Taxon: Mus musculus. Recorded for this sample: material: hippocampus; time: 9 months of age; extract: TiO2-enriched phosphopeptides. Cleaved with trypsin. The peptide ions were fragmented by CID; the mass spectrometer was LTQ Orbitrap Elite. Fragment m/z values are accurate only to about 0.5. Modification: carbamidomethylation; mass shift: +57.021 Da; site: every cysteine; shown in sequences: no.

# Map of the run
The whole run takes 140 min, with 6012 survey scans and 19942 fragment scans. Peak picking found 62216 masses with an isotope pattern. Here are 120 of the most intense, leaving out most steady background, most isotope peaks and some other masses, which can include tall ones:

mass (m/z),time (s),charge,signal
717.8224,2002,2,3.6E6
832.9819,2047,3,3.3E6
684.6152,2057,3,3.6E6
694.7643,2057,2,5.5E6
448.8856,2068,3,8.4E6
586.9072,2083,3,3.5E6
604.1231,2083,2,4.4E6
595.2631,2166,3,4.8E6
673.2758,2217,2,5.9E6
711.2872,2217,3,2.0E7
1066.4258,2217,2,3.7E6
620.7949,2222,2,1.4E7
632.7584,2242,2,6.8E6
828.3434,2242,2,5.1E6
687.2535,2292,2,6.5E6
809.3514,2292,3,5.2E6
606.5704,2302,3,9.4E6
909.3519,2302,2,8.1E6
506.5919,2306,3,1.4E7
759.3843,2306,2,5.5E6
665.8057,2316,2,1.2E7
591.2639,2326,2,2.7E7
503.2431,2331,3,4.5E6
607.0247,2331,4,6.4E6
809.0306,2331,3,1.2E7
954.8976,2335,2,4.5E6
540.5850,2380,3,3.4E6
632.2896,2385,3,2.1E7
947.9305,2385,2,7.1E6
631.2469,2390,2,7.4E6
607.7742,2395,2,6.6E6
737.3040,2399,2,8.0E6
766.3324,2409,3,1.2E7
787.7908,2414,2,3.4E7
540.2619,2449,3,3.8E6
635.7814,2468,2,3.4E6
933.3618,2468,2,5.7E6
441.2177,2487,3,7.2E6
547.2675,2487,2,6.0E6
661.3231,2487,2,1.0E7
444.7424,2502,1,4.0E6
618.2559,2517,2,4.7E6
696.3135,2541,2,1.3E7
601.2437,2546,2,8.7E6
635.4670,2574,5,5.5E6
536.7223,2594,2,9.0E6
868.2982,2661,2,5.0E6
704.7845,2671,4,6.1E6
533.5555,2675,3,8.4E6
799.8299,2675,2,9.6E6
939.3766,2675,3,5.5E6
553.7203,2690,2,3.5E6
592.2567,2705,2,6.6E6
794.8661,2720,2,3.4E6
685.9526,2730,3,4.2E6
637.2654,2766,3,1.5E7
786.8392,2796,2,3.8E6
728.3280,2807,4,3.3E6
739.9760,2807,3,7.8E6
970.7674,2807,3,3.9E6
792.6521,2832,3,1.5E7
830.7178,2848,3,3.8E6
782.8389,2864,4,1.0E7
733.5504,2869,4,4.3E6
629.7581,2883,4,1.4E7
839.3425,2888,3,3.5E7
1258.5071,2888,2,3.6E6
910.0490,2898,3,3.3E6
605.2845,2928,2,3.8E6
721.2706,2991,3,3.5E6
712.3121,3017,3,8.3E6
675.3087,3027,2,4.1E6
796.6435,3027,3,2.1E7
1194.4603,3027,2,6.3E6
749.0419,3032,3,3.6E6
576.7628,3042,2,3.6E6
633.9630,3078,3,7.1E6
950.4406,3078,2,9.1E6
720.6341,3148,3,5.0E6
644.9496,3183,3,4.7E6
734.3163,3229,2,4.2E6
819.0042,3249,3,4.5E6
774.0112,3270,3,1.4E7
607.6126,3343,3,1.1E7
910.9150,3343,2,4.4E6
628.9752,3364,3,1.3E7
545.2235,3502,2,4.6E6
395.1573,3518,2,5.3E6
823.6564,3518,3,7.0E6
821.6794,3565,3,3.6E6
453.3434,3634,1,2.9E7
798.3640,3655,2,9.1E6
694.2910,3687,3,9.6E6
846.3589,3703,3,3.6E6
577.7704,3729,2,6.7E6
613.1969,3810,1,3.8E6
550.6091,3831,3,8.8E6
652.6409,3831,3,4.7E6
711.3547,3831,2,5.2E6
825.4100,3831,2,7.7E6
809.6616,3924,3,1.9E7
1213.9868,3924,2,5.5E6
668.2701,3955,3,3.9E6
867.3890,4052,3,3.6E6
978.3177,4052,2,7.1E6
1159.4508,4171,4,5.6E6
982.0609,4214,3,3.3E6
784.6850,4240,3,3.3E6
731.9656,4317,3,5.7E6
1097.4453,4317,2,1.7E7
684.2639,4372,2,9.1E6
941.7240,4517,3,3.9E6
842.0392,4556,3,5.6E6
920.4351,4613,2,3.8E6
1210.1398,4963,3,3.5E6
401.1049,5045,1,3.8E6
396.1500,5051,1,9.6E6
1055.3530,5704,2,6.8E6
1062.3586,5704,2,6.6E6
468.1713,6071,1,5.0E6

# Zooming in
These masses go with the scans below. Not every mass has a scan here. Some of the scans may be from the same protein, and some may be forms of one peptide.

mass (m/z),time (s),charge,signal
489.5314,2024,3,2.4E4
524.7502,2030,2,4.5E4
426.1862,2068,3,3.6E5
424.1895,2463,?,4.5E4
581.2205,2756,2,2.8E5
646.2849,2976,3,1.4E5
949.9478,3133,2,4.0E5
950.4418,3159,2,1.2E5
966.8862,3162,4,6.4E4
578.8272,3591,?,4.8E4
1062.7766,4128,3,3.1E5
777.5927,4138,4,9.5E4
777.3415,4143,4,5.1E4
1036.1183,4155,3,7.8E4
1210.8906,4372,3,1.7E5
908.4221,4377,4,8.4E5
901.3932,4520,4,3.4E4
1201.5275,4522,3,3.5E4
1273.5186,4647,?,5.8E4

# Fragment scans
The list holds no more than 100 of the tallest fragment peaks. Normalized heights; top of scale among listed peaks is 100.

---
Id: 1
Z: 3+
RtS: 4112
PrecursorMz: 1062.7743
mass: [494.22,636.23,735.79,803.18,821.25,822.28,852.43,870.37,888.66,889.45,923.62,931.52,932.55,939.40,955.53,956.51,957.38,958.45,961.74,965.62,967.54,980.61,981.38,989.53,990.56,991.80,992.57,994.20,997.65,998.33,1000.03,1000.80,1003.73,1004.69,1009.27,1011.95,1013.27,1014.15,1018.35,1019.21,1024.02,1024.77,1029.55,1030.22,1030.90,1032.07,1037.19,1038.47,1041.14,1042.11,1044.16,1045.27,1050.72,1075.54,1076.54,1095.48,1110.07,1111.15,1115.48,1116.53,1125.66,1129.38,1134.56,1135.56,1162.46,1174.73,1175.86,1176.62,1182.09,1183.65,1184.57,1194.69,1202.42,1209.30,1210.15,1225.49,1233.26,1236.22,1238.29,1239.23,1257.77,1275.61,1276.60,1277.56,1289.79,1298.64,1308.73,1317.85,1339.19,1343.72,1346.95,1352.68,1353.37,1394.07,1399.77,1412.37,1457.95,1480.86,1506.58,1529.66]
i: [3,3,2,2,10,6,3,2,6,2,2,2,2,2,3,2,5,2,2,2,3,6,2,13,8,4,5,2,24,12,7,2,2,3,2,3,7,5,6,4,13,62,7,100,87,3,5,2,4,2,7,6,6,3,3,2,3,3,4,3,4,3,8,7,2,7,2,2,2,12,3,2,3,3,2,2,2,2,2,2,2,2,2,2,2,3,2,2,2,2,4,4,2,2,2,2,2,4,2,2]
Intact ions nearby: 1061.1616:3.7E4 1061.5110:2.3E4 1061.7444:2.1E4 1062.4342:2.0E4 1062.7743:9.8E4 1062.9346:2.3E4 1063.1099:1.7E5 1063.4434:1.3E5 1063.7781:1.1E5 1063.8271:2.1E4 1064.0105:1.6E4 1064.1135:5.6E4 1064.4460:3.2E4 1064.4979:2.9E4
Annotation:
  1037.19 y8
  1209.30 y10 +GD
  1183.65 y22^2+
  1346.95 y25^2+ +VEV
  494.22 b4
  821.25 b7 +VEV
  1110.07 b22-H3PO4^2+
  1352.68 b26-H3PO4^2+
  989.53 b19^2+ or b9
  997.65 y18-H2O^2+ or y18-NH3^2+
  1134.56 y22-H3PO4^2+ or y21^2+
  1030.22 prec-H3PO4^3+
  822.28 b7 M+1
  1210.15 y10 M+1
Sequences that fit:
1. KYSDVEVPASVTGHSFASDGDS[+79.9663]GTCS[+79.9663]PLR, 60%
2. KYSDVEVPASVTGHSFAS[+79.9663]DGDSGTCS[+79.9663]PLR, 15%
3. KYSDVEVPASVTGHS[+79.9663]FASDGDSGTCS[+79.9663]PLR, 10%
Positional isomers that this scan does not fully resolve.

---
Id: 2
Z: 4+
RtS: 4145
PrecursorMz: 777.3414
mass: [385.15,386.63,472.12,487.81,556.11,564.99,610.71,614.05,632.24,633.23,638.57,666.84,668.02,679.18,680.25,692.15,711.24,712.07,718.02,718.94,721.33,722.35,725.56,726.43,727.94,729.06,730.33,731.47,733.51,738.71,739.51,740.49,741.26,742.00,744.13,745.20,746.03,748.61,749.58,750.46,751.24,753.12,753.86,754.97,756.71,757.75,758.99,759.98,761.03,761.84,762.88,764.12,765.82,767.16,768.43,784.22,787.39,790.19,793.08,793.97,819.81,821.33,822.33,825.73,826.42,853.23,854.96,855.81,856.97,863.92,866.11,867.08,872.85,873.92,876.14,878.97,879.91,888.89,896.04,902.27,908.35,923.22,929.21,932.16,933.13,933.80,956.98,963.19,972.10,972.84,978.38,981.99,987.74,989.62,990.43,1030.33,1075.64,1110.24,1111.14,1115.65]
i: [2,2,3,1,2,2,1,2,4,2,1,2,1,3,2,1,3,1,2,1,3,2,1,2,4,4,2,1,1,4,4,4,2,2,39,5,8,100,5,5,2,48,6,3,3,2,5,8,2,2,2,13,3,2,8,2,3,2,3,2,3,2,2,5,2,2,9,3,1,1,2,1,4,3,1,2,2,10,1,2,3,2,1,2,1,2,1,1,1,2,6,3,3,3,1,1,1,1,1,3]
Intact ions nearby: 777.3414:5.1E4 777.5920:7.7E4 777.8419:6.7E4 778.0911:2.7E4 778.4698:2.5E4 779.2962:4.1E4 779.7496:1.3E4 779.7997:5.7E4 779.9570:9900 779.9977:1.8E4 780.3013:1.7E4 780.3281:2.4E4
Annotation:
  385.15 y3 +PLR
  632.24 y5 +CS
  888.89 b17^2+
  726.43 y14-H3PO4^2+
  753.12 prec-H3PO4^4+
  633.23 y5 M+1
Sequences that fit:
1. KYSDVEVPASVTGHSFASDGDS[+79.9663]GTCSPLR, 55%
2. KYSDVEVPASVTGHSFAS[+79.9663]DGDSGTCSPLR, 15%
3. KYSDVEVPASVTGHSFASDGDSGTCS[+79.9663]PLR, 10%
4. KYSDVEVPASVTGHSFASDGDSGT[+79.9663]CSPLR, 5%
Positional isomers that this scan does not fully resolve.

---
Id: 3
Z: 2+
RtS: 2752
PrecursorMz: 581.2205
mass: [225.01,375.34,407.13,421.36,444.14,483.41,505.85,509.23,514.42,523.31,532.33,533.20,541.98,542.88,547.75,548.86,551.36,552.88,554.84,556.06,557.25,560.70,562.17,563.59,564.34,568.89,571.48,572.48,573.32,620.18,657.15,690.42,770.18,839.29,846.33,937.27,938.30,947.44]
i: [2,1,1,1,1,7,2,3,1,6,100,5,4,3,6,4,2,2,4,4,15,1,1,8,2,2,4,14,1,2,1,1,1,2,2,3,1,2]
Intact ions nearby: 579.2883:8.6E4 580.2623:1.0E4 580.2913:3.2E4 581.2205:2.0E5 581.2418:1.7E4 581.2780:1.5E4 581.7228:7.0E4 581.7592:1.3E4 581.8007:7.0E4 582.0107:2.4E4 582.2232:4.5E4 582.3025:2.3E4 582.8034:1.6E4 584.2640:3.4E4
Annotation:
  541.98 y4
  937.27 y7 +S[+79.9663]LD
  620.18 b5
  444.14 y4-H3PO4
  839.29 y7-H3PO4
  407.13 b4-H3PO4
  532.33 prec-H3PO4^2+
  572.48 prec-H2O^2+
  938.30 y7 M+1
Sequences that fit:
1. SHS[+79.9663]LDS[+79.9663]LSR, 70%
2. SHS[+79.9663]LDSLS[+79.9663]R, 20%
3. S[+79.9663]HSLDS[+79.9663]LSR, 5%
Positional isomers that this scan does not fully resolve.

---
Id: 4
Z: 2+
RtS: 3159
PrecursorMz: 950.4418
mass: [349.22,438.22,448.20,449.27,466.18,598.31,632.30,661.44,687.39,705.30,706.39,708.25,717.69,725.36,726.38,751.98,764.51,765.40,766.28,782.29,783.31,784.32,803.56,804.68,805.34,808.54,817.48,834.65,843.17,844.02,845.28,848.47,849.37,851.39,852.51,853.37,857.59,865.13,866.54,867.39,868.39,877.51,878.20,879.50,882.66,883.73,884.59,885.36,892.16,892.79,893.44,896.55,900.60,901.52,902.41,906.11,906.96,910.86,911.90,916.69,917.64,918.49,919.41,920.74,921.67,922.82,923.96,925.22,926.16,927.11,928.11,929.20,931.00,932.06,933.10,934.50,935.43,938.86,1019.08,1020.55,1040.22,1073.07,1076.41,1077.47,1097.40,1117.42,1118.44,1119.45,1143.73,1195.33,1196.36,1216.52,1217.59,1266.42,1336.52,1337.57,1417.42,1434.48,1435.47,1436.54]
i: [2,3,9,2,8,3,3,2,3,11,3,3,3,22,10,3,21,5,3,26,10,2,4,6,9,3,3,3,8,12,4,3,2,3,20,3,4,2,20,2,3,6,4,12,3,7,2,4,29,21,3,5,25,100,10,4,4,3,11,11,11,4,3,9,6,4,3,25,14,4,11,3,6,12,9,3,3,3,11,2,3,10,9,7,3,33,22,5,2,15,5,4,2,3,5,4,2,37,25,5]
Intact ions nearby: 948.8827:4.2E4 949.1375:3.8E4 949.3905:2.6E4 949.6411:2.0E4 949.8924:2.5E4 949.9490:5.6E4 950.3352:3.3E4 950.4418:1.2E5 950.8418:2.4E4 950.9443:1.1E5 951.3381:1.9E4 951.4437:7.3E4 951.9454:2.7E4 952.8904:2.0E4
Annotation:
  632.30 y6
  1195.33 y11
  1266.42 y12 +A
  1434.48 y14 +PA
  866.54 y17^2+ +PTV
  466.18 b5
  705.30 b8 +PAA
  1097.40 y11-H3PO4
  1336.52 y14-H3PO4
  448.20 b5-H2O
  687.39 b8-H2O
  438.22 a5
  901.52 prec-H3PO4^2+
  449.27 b5-H2O M+1
  706.39 b8 M+1
  1196.36 y11 M+1
Sequences that fit:
1. PAPTVPAAPS[+79.9663]SPDATSEPK, 90%

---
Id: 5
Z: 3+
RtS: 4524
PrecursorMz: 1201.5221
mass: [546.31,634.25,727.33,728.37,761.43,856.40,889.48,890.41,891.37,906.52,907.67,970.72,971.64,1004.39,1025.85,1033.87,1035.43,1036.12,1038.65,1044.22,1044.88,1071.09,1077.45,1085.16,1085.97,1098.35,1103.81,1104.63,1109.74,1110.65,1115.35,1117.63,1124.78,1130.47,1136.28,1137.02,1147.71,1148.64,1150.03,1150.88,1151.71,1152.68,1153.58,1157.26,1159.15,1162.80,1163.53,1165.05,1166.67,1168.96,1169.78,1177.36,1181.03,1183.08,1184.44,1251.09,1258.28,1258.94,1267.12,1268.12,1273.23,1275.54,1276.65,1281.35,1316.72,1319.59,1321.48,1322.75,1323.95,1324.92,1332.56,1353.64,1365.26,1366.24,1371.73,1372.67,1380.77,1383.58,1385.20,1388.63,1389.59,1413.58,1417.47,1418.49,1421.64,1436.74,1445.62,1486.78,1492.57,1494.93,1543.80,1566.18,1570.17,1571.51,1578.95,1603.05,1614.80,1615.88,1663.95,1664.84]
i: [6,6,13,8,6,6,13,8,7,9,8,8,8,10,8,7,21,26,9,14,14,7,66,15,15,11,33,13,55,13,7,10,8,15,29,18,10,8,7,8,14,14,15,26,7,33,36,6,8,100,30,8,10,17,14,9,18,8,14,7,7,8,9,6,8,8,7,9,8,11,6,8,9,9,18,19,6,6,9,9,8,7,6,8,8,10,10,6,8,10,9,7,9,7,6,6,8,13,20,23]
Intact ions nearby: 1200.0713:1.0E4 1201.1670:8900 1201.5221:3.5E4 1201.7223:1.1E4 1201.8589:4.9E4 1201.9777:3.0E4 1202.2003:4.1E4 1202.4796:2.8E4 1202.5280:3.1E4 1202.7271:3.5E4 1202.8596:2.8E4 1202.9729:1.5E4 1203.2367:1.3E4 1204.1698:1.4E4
Annotation:
  546.31 y5
  761.43 y7 +SQ
  889.48 y8 +Q
  1004.39 y9 +D
  1117.63 y10 +L
  1275.54 y12 +SA
  1388.63 y13 +L
  906.52 y17^2+
  1035.43 y19^2+ +EE
  1085.16 y20^2+ +V
  1365.26 y24^2+
  1077.45 y29^3+
  1663.95 y30^2+ +P
  1109.74 y30^3+
  1421.64 b25^2+
  1371.73 y13-NH3
  1380.77 y25-H3PO4^2+
  1566.18 y29-H3PO4^2+
  727.33 b7-H2O
  856.40 b8-H2O
  1417.47 b12-NH3
  1115.35 b20-H3PO4^2+
  1159.15 b21-H3PO4^2+
  1251.09 b23-H3PO4^2+
  1372.67 b25-H3PO4^2+
  1168.96 prec-H3PO4^3+
  890.41 y8 M+1
  1389.59 y13 M+1
Sequences that fit:
1. EM[+15.9949]PGSNIES[+79.9663]S[+79.9663]PEVEERPAVLSALDQSQSQPSK, 65%
2. EM[+15.9949]PGS[+79.9663]NIESS[+79.9663]PEVEERPAVLSALDQSQSQPSK, 25%
3. EM[+15.9949]PGS[+79.9663]NIES[+79.9663]SPEVEERPAVLSALDQSQSQPSK, 5%
Positional isomers that this scan does not fully resolve.

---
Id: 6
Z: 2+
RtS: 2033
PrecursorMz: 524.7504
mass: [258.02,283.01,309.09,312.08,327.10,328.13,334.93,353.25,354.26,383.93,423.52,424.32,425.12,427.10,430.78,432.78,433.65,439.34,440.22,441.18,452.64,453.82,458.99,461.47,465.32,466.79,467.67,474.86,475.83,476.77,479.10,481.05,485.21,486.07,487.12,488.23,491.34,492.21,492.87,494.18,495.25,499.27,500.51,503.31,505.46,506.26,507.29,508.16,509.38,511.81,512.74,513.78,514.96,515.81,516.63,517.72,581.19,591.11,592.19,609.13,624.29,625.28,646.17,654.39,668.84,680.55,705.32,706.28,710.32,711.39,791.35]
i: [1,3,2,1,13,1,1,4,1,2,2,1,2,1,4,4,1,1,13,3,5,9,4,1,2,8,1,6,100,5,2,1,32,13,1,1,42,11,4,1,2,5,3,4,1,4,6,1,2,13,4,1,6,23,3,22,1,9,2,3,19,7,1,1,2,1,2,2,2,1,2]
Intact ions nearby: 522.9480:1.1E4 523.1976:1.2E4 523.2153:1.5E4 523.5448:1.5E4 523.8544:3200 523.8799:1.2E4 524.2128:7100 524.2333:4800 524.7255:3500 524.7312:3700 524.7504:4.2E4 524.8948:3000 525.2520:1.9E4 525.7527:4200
Annotation:
  440.22 y4
  624.29 y6 +PS
  425.12 b3 +RTS[+79.9663]
  609.13 b5 +PS
  706.28 b6 +P
  327.10 b3-H3PO4
  591.11 b5-H2O
  475.83 prec-H3PO4^2+
  515.81 prec-H2O^2+
  441.18 y4 M+1
  625.28 y6 M+1
Sequences that fit:
1. RTS[+79.9663]PSPPAR, 95%

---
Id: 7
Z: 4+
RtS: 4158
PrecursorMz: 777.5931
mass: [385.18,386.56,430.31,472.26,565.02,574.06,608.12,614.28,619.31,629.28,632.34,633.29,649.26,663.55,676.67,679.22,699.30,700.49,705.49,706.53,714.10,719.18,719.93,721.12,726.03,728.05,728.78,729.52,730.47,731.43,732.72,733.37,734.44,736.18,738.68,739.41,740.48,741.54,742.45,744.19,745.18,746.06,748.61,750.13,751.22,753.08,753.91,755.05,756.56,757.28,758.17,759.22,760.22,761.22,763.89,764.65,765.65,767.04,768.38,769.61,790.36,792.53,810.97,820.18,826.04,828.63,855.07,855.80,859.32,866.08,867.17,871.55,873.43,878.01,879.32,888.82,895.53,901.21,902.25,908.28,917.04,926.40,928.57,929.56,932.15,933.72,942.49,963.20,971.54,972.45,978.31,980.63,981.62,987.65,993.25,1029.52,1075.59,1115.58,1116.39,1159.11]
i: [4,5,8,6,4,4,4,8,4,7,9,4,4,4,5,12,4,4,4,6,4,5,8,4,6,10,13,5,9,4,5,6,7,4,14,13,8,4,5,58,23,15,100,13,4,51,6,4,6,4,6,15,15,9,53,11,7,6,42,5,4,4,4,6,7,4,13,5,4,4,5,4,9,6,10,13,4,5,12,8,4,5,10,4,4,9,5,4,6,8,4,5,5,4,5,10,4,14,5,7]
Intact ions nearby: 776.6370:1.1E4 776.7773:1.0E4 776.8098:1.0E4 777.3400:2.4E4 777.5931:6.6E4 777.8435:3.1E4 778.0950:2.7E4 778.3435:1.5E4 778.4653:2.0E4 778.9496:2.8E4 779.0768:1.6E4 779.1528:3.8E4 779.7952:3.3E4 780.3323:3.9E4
Annotation:
  385.18 y3 +PLR
  472.26 y4 +S
  632.34 y5 +C
  733.37 y6 +T
  790.36 y7 +G
  928.57 b17^2+
  1029.52 b19^2+ +SD
  1115.58 b21^2+ +GD
  744.19 b21^3+
  971.54 b9-H3PO4
  879.32 b25^3+ or b17-H3PO4^2+
  753.08 prec-H3PO4^4+
  633.29 y5 M+1
Sequences that fit:
1. KYS[+79.9663]DVEVPASVTGHSFASDGDSGTCSPLR as its M+1 isotope, 35%
2. KY[+79.9663]SDVEVPASVTGHSFASDGDSGTCSPLR as its M+1 isotope, 25%
3. KYSDVEVPAS[+79.9663]VTGHSFASDGDSGTCSPLR as its M+1 isotope, 15%
Positional isomers that this scan does not fully resolve.

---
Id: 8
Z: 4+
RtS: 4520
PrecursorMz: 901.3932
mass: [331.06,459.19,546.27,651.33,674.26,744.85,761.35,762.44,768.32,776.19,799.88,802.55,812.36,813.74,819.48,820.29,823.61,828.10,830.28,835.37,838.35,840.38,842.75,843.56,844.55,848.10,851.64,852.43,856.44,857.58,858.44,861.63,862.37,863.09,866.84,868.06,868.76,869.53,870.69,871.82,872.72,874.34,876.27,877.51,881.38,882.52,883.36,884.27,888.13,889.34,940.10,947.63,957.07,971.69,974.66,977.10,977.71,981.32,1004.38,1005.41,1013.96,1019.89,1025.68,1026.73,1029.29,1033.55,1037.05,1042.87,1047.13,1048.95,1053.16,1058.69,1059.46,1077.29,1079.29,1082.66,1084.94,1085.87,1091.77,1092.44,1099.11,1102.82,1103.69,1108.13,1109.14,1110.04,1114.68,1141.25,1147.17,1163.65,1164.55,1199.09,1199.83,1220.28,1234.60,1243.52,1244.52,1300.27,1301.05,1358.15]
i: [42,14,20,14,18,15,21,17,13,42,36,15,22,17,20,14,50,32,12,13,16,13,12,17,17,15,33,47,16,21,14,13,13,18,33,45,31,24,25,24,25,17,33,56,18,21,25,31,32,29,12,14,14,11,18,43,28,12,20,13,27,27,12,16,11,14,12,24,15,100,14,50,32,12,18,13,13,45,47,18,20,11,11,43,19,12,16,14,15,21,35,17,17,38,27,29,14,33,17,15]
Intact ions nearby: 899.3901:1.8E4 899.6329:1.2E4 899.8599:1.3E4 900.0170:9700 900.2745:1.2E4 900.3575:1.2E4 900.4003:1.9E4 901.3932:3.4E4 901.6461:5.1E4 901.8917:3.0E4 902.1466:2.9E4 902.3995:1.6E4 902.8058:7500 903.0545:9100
Annotation:
  331.06 y3 +PSK
  459.19 y4 +Q
  546.27 y5 +S
  674.26 y6 +Q
  761.35 y7 +S
  1004.38 y9 +DQ
  874.34 b8
  1058.69 b18^2+
  1108.13 b19^2+ +V
  1164.55 b20^2+ +L
  1243.52 b22^2+ +SA
  1300.27 b23^2+ +L
  856.44 b8-H2O
  1005.41 y9 M+1
Sequences that fit:
1. EM[+15.9949]PGSNIES[+79.9663]S[+79.9663]PEVEERPAVLSALDQSQSQPSK, 80%
2. EM[+15.9949]PGS[+79.9663]NIESS[+79.9663]PEVEERPAVLSALDQSQSQPSK, 10%
Positional isomers that this scan does not fully resolve.

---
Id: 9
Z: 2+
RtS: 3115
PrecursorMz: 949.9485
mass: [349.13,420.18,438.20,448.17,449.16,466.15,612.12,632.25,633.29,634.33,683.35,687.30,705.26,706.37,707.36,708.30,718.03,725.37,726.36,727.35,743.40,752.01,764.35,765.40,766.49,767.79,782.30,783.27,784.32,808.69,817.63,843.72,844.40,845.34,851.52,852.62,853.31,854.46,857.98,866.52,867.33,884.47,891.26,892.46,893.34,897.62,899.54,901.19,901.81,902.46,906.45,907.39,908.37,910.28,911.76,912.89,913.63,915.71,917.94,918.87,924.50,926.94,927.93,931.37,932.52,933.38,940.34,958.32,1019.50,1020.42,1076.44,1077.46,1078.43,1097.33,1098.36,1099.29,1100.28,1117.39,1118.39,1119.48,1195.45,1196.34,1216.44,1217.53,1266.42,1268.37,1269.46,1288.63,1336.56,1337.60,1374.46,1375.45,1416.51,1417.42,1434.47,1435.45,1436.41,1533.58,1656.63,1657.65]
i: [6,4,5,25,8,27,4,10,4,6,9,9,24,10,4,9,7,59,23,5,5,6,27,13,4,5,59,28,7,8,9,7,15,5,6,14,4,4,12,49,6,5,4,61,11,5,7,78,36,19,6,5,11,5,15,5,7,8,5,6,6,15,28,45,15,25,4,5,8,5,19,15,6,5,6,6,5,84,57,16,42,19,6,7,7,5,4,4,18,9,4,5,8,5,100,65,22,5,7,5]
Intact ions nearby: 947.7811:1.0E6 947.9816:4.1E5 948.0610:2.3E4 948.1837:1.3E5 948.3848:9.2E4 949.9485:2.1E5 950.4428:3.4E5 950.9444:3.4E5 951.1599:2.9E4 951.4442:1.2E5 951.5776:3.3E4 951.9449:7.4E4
Annotation:
  725.37 y7
  1117.39 y10 +PNT[+79.9663]
  1216.44 y11 +V
  752.01 y14^2+ +QSA
  857.98 y16^2+ +PD
  612.12 b6
  683.35 b7 +A
  782.30 b8 +V
  708.30 y7-NH3
  1019.50 y10-H3PO4
  764.35 b8-H2O
  1076.44 b11-H3PO4
  901.19 prec-H3PO4^2+
  726.36 y7 M+1
  783.27 b8 M+1
  1077.46 b11-H3PO4 M+1
  1118.39 y10 M+1
Sequences that fit:
1. SPPDQSAVPNT[+79.9663]PPSTPVK, 45%
2. SPPDQSAVPNTPPST[+79.9663]PVK, 45%
3. SPPDQSAVPNTPPS[+79.9663]TPVK, 5%
Positional isomers that this scan does not fully resolve.

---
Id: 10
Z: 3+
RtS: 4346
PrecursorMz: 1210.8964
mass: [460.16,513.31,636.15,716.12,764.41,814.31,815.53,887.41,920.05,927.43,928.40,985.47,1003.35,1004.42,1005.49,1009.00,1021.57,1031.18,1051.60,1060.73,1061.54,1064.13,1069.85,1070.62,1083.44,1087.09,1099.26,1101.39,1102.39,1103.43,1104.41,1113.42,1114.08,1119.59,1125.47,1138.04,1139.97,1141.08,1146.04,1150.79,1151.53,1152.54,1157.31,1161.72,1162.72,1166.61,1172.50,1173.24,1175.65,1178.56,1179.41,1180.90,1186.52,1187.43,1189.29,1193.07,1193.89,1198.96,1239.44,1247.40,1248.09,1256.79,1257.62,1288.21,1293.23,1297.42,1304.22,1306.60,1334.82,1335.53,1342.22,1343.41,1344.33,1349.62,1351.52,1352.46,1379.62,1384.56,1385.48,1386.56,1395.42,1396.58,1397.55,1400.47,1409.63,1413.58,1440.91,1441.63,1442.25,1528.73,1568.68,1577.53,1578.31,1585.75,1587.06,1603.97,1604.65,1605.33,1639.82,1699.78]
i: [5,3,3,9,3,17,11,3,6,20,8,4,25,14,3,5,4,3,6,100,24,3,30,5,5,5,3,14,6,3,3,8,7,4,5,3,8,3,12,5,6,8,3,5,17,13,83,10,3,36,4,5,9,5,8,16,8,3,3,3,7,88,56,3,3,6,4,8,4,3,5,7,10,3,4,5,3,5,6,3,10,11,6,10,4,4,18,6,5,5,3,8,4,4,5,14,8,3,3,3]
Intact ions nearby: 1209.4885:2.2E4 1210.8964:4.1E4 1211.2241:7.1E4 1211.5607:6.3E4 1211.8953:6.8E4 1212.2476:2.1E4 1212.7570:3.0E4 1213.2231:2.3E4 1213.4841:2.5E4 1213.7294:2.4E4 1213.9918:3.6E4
Annotation:
  460.16 y4
  814.31 y7 +PQE
  927.43 y8 +L
  920.05 y16^2+
  1256.79 y22^2+
  1603.97 y29^2+
  1069.85 y29^3+
  1396.58 y12-NH3
  716.12 b6-H2O
  764.41 b7-H3PO4
  1021.57 b10-H3PO4
  1101.39 b10-H2O
  1585.75 b29-H3PO4^2+
  1003.35 b9-NH3 or y18-H2O^2+
  1060.73 y19^2+ or b20-H3PO4^2+
  1400.47 y26-H3PO4^2+ or b25-H2O^2+
  1178.56 prec-H3PO4^3+
  928.40 y8 M+1
  1102.39 b10-H2O M+1
  1397.55 y12-NH3 M+1
Sequences that fit:
1. EKS[+79.9663]PPDQSAVPNT[+79.9663]PPSTPVKLEEDLPQEPTSR, 85%

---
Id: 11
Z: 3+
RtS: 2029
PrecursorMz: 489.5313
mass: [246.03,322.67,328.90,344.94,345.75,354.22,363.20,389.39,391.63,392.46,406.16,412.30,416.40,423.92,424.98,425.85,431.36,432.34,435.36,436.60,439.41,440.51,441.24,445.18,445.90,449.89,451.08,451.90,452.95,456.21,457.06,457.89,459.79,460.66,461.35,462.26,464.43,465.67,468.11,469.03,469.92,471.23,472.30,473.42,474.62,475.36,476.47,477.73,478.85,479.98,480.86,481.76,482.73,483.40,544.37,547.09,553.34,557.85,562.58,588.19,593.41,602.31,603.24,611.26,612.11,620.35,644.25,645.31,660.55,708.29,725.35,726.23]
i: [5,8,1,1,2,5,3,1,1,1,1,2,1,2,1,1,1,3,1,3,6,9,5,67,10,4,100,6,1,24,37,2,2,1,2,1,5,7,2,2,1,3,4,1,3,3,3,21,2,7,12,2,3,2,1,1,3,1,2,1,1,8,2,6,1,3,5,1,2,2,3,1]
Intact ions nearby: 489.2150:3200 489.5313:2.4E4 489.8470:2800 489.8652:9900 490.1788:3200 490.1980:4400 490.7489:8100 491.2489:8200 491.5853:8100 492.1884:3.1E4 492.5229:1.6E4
Annotation:
  432.34 y4
  644.25 y6 +PD
  322.67 y6^2+
  449.89 y8^2+ +SS[+79.9663]
  725.35 b7-H3PO4
  363.20 b7-H3PO4^2+
  602.31 b11-H2O^2+
  457.06 prec-H3PO4^3+
  645.31 y6 M+1
  726.23 b7-H3PO4 M+1
Sequences that fit:
1. QSHSESS[+79.9663]PDGEVK, 75%
2. QSHSES[+79.9663]SPDGEVK, 15%
3. QSHS[+79.9663]ESSPDGEVK, 5%
Positional isomers that this scan does not fully resolve.

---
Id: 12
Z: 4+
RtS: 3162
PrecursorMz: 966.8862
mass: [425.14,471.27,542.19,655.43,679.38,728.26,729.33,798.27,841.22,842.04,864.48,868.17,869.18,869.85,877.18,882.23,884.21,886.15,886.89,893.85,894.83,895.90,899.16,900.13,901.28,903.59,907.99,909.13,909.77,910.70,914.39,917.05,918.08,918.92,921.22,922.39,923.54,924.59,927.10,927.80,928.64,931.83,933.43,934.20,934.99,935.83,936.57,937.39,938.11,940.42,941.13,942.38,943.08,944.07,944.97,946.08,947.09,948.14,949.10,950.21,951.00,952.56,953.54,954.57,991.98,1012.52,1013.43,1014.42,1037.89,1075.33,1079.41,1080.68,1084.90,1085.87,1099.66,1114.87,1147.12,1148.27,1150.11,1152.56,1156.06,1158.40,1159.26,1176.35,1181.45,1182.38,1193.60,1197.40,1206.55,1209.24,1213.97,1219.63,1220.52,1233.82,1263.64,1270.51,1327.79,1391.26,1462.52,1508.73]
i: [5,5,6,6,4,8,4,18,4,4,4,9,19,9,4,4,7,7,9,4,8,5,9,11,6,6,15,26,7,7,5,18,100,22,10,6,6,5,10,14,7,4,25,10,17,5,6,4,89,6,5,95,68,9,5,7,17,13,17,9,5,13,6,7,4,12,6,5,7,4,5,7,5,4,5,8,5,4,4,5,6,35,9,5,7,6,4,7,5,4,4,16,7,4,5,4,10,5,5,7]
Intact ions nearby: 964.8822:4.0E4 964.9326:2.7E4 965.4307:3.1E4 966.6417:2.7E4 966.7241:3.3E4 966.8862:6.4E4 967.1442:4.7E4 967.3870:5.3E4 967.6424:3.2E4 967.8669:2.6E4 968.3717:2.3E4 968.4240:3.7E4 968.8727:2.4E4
Annotation: nothing assigned
Sequences that fit: not identified

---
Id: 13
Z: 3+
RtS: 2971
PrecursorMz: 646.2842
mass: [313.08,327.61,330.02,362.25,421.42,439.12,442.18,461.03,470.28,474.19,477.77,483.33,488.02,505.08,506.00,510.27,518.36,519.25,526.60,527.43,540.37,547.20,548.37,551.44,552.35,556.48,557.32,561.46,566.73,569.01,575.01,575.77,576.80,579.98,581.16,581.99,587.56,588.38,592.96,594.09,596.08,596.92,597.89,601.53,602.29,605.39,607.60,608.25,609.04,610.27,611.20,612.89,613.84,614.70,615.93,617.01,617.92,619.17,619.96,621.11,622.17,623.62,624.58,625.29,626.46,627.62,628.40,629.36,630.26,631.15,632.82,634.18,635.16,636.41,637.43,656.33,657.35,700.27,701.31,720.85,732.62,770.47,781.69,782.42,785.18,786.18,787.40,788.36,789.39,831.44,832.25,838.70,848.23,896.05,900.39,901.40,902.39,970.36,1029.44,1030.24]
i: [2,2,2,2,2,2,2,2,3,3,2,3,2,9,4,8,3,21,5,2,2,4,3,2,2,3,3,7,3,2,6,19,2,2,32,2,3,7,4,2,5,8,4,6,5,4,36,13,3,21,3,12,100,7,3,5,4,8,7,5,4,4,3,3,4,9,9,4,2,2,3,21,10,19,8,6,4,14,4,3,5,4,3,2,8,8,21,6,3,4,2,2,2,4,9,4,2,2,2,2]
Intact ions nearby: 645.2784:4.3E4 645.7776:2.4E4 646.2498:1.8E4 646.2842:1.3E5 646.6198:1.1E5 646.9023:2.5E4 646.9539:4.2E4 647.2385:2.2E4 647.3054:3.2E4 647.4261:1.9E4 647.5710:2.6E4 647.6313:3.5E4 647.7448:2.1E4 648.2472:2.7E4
Annotation:
  474.19 y4
  700.27 y6 +PE
  787.40 y7 +S
  900.39 y8 +L
  1029.44 y9 +E
  519.25 b8^2+
  575.77 b9^2+ +L
  313.08 b3-H3PO4
  470.28 b8-H3PO4^2+
  510.27 b8-H2O^2+
  526.60 b9-H3PO4^2+
  610.27 b10-H2O^2+
  619.17 b10^2+ or b11-H3PO4^2+
  613.84 prec-H3PO4^3+
  701.31 y6 M+1
  788.36 y7 M+1
  901.40 y8 M+1
Sequences that fit:
1. S[+79.9663]SRRSS[+79.9663]SELSPEVVEK, 20%
2. SS[+79.9663]RRSS[+79.9663]SELSPEVVEK, 15%
3. SSRRS[+79.9663]S[+79.9663]SELSPEVVEK, 10%
4. S[+79.9663]SRRS[+79.9663]SSELSPEVVEK, 10%
Positional isomers that this scan does not fully resolve.

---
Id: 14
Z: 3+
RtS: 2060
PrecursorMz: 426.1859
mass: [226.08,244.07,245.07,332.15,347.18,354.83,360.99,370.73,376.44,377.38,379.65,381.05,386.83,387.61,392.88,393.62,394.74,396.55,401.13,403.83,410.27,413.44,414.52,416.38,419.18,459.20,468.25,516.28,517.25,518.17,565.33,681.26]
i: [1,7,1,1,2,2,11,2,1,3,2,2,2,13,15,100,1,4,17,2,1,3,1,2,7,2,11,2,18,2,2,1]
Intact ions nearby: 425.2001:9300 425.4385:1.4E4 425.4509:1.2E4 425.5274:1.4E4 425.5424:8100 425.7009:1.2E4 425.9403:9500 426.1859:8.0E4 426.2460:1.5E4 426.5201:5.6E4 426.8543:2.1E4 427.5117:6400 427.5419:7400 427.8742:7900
Annotation:
  244.07 y2 +PK
  517.25 b8^2+
  403.83 b7-H3PO4^2+
  387.61 b6-NH3^2+ or b6-H2O^2+
  468.25 b8-H3PO4^2+ or y4-H2O
  393.62 prec-H3PO4^3+
Sequences that fit:
1. RGS[+79.9663]RSS[+79.9663]IEPK, 45%
2. RGS[+79.9663]RS[+79.9663]SIEPK, 35%
3. RGSRS[+79.9663]S[+79.9663]IEPK, 20%
Positional isomers that this scan does not fully resolve.

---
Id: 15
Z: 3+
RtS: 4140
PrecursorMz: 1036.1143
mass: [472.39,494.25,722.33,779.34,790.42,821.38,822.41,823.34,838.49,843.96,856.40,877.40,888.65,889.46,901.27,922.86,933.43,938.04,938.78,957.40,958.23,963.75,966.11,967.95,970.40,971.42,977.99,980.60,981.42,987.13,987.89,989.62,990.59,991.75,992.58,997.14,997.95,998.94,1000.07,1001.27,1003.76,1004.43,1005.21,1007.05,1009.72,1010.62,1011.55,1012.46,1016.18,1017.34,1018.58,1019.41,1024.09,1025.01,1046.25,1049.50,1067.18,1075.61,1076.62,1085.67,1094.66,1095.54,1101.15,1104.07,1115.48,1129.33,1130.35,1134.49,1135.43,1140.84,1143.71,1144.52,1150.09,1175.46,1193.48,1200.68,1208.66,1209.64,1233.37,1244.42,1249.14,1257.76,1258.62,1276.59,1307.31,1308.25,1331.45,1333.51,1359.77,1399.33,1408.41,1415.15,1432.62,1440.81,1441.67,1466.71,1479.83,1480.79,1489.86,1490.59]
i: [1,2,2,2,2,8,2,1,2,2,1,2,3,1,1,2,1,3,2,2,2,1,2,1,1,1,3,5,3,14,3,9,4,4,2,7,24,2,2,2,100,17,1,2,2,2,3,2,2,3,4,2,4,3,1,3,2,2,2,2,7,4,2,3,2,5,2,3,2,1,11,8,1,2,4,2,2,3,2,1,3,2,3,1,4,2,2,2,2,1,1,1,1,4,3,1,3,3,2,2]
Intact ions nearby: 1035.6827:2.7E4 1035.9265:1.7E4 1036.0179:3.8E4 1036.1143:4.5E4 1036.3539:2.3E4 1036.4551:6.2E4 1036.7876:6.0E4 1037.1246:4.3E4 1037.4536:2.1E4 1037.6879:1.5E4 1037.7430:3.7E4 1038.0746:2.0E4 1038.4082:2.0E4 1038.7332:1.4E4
Annotation:
  877.40 y8
  1049.50 y10 +GD
  1143.71 y22^2+
  1307.31 y25^2+ +VEV
  1489.86 y28^2+ +YSD
  494.25 b4
  821.38 b7 +VEV
  989.62 b9 +PA
  1076.62 b10 +S
  1175.46 b11 +V
  888.65 b17^2+
  1010.62 y20-H3PO4^2+
  1208.66 y24-H3PO4^2+
  1440.81 y28-H3PO4^2+
  980.60 b19-H3PO4^2+
  1003.76 prec-H3PO4^3+
  822.41 b7 M+1
  990.59 b9 M+1
Sequences that fit:
1. KYSDVEVPASVTGHSFAS[+79.9663]DGDSGTCSPLR, 55%
2. KYSDVEVPASVTGHSFASDGDS[+79.9663]GTCSPLR, 15%
3. KYSDVEVPASVTGHSFASDGDSGTCS[+79.9663]PLR, 10%
4. KYSDVEVPASVTGHS[+79.9663]FASDGDSGTCSPLR, 5%
Positional isomers that this scan does not fully resolve.

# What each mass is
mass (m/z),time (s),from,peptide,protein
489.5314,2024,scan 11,QSHSESS[+79.9663]PDGEVK (site uncertain),Srrm2
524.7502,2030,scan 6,RTS[+79.9663]PSPPAR,Ccdc177
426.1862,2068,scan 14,RGS[+79.9663]RSS[+79.9663]IEPK (site uncertain),Srrm2
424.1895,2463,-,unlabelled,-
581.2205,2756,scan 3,SHS[+79.9663]LDS[+79.9663]LSR (site uncertain),Ccdc177
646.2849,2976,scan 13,S[+79.9663]SRRSS[+79.9663]SELSPEVVEK (only a guess),"Srrm2, if the peptide is right"
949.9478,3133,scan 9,SPPDQSAVPNT[+79.9663]PPSTPVK (site uncertain),Add1
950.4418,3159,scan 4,PAPTVPAAPS[+79.9663]SPDATSEPK,Cend1
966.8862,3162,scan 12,unlabelled,-
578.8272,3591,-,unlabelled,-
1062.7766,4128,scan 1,KYSDVEVPASVTGHSFASDGDS[+79.9663]GTCS[+79.9663]PLR (site uncertain),Add1
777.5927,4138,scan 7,KYS[+79.9663]DVEVPASVTGHSFASDGDSGTCSPLR as its M+1 isotope (only a guess),"Add1, if the peptide is right"
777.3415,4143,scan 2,KYSDVEVPASVTGHSFASDGDS[+79.9663]GTCSPLR (site uncertain),Add1
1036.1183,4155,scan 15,KYSDVEVPASVTGHSFAS[+79.9663]DGDSGTCSPLR (site uncertain),Add1
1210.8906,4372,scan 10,EKS[+79.9663]PPDQSAVPNT[+79.9663]PPSTPVKLEEDLPQEPTSR,Add1
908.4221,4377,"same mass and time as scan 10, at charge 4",EKS[+79.9663]PPDQSAVPNT[+79.9663]PPSTPVKLEEDLPQEPTSR,Add1
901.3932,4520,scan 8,EM[+15.9949]PGSNIES[+79.9663]S[+79.9663]PEVEERPAVLSALDQSQSQPSK (site uncertain),Srrm2
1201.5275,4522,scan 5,EM[+15.9949]PGSNIES[+79.9663]S[+79.9663]PEVEERPAVLSALDQSQSQPSK (site uncertain),Srrm2
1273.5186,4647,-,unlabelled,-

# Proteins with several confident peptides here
- Scans 1, 2, 9, 10 and 15: 3 peptides of Alpha-adducin (Add1, Q9QYC0). These scans cover residues 406-434 and 598-629 of its 735 residues. Scan 7 may belong here too.
- Scans 3 and 6: 2 peptides of Coiled-coil domain-containing protein 177 (Ccdc177, Q3UHB8). These scans cover residues 207-215 and 229-237 of its 706 residues.
- Scans 5, 8, 11 and 14: 3 peptides of Serine/arginine repetitive matrix protein 2 (Srrm2, Q8BTI8). These scans cover residues 845-857, 1221-1252 and 1626-1635 of its 2703 residues. Scan 13 may belong here too.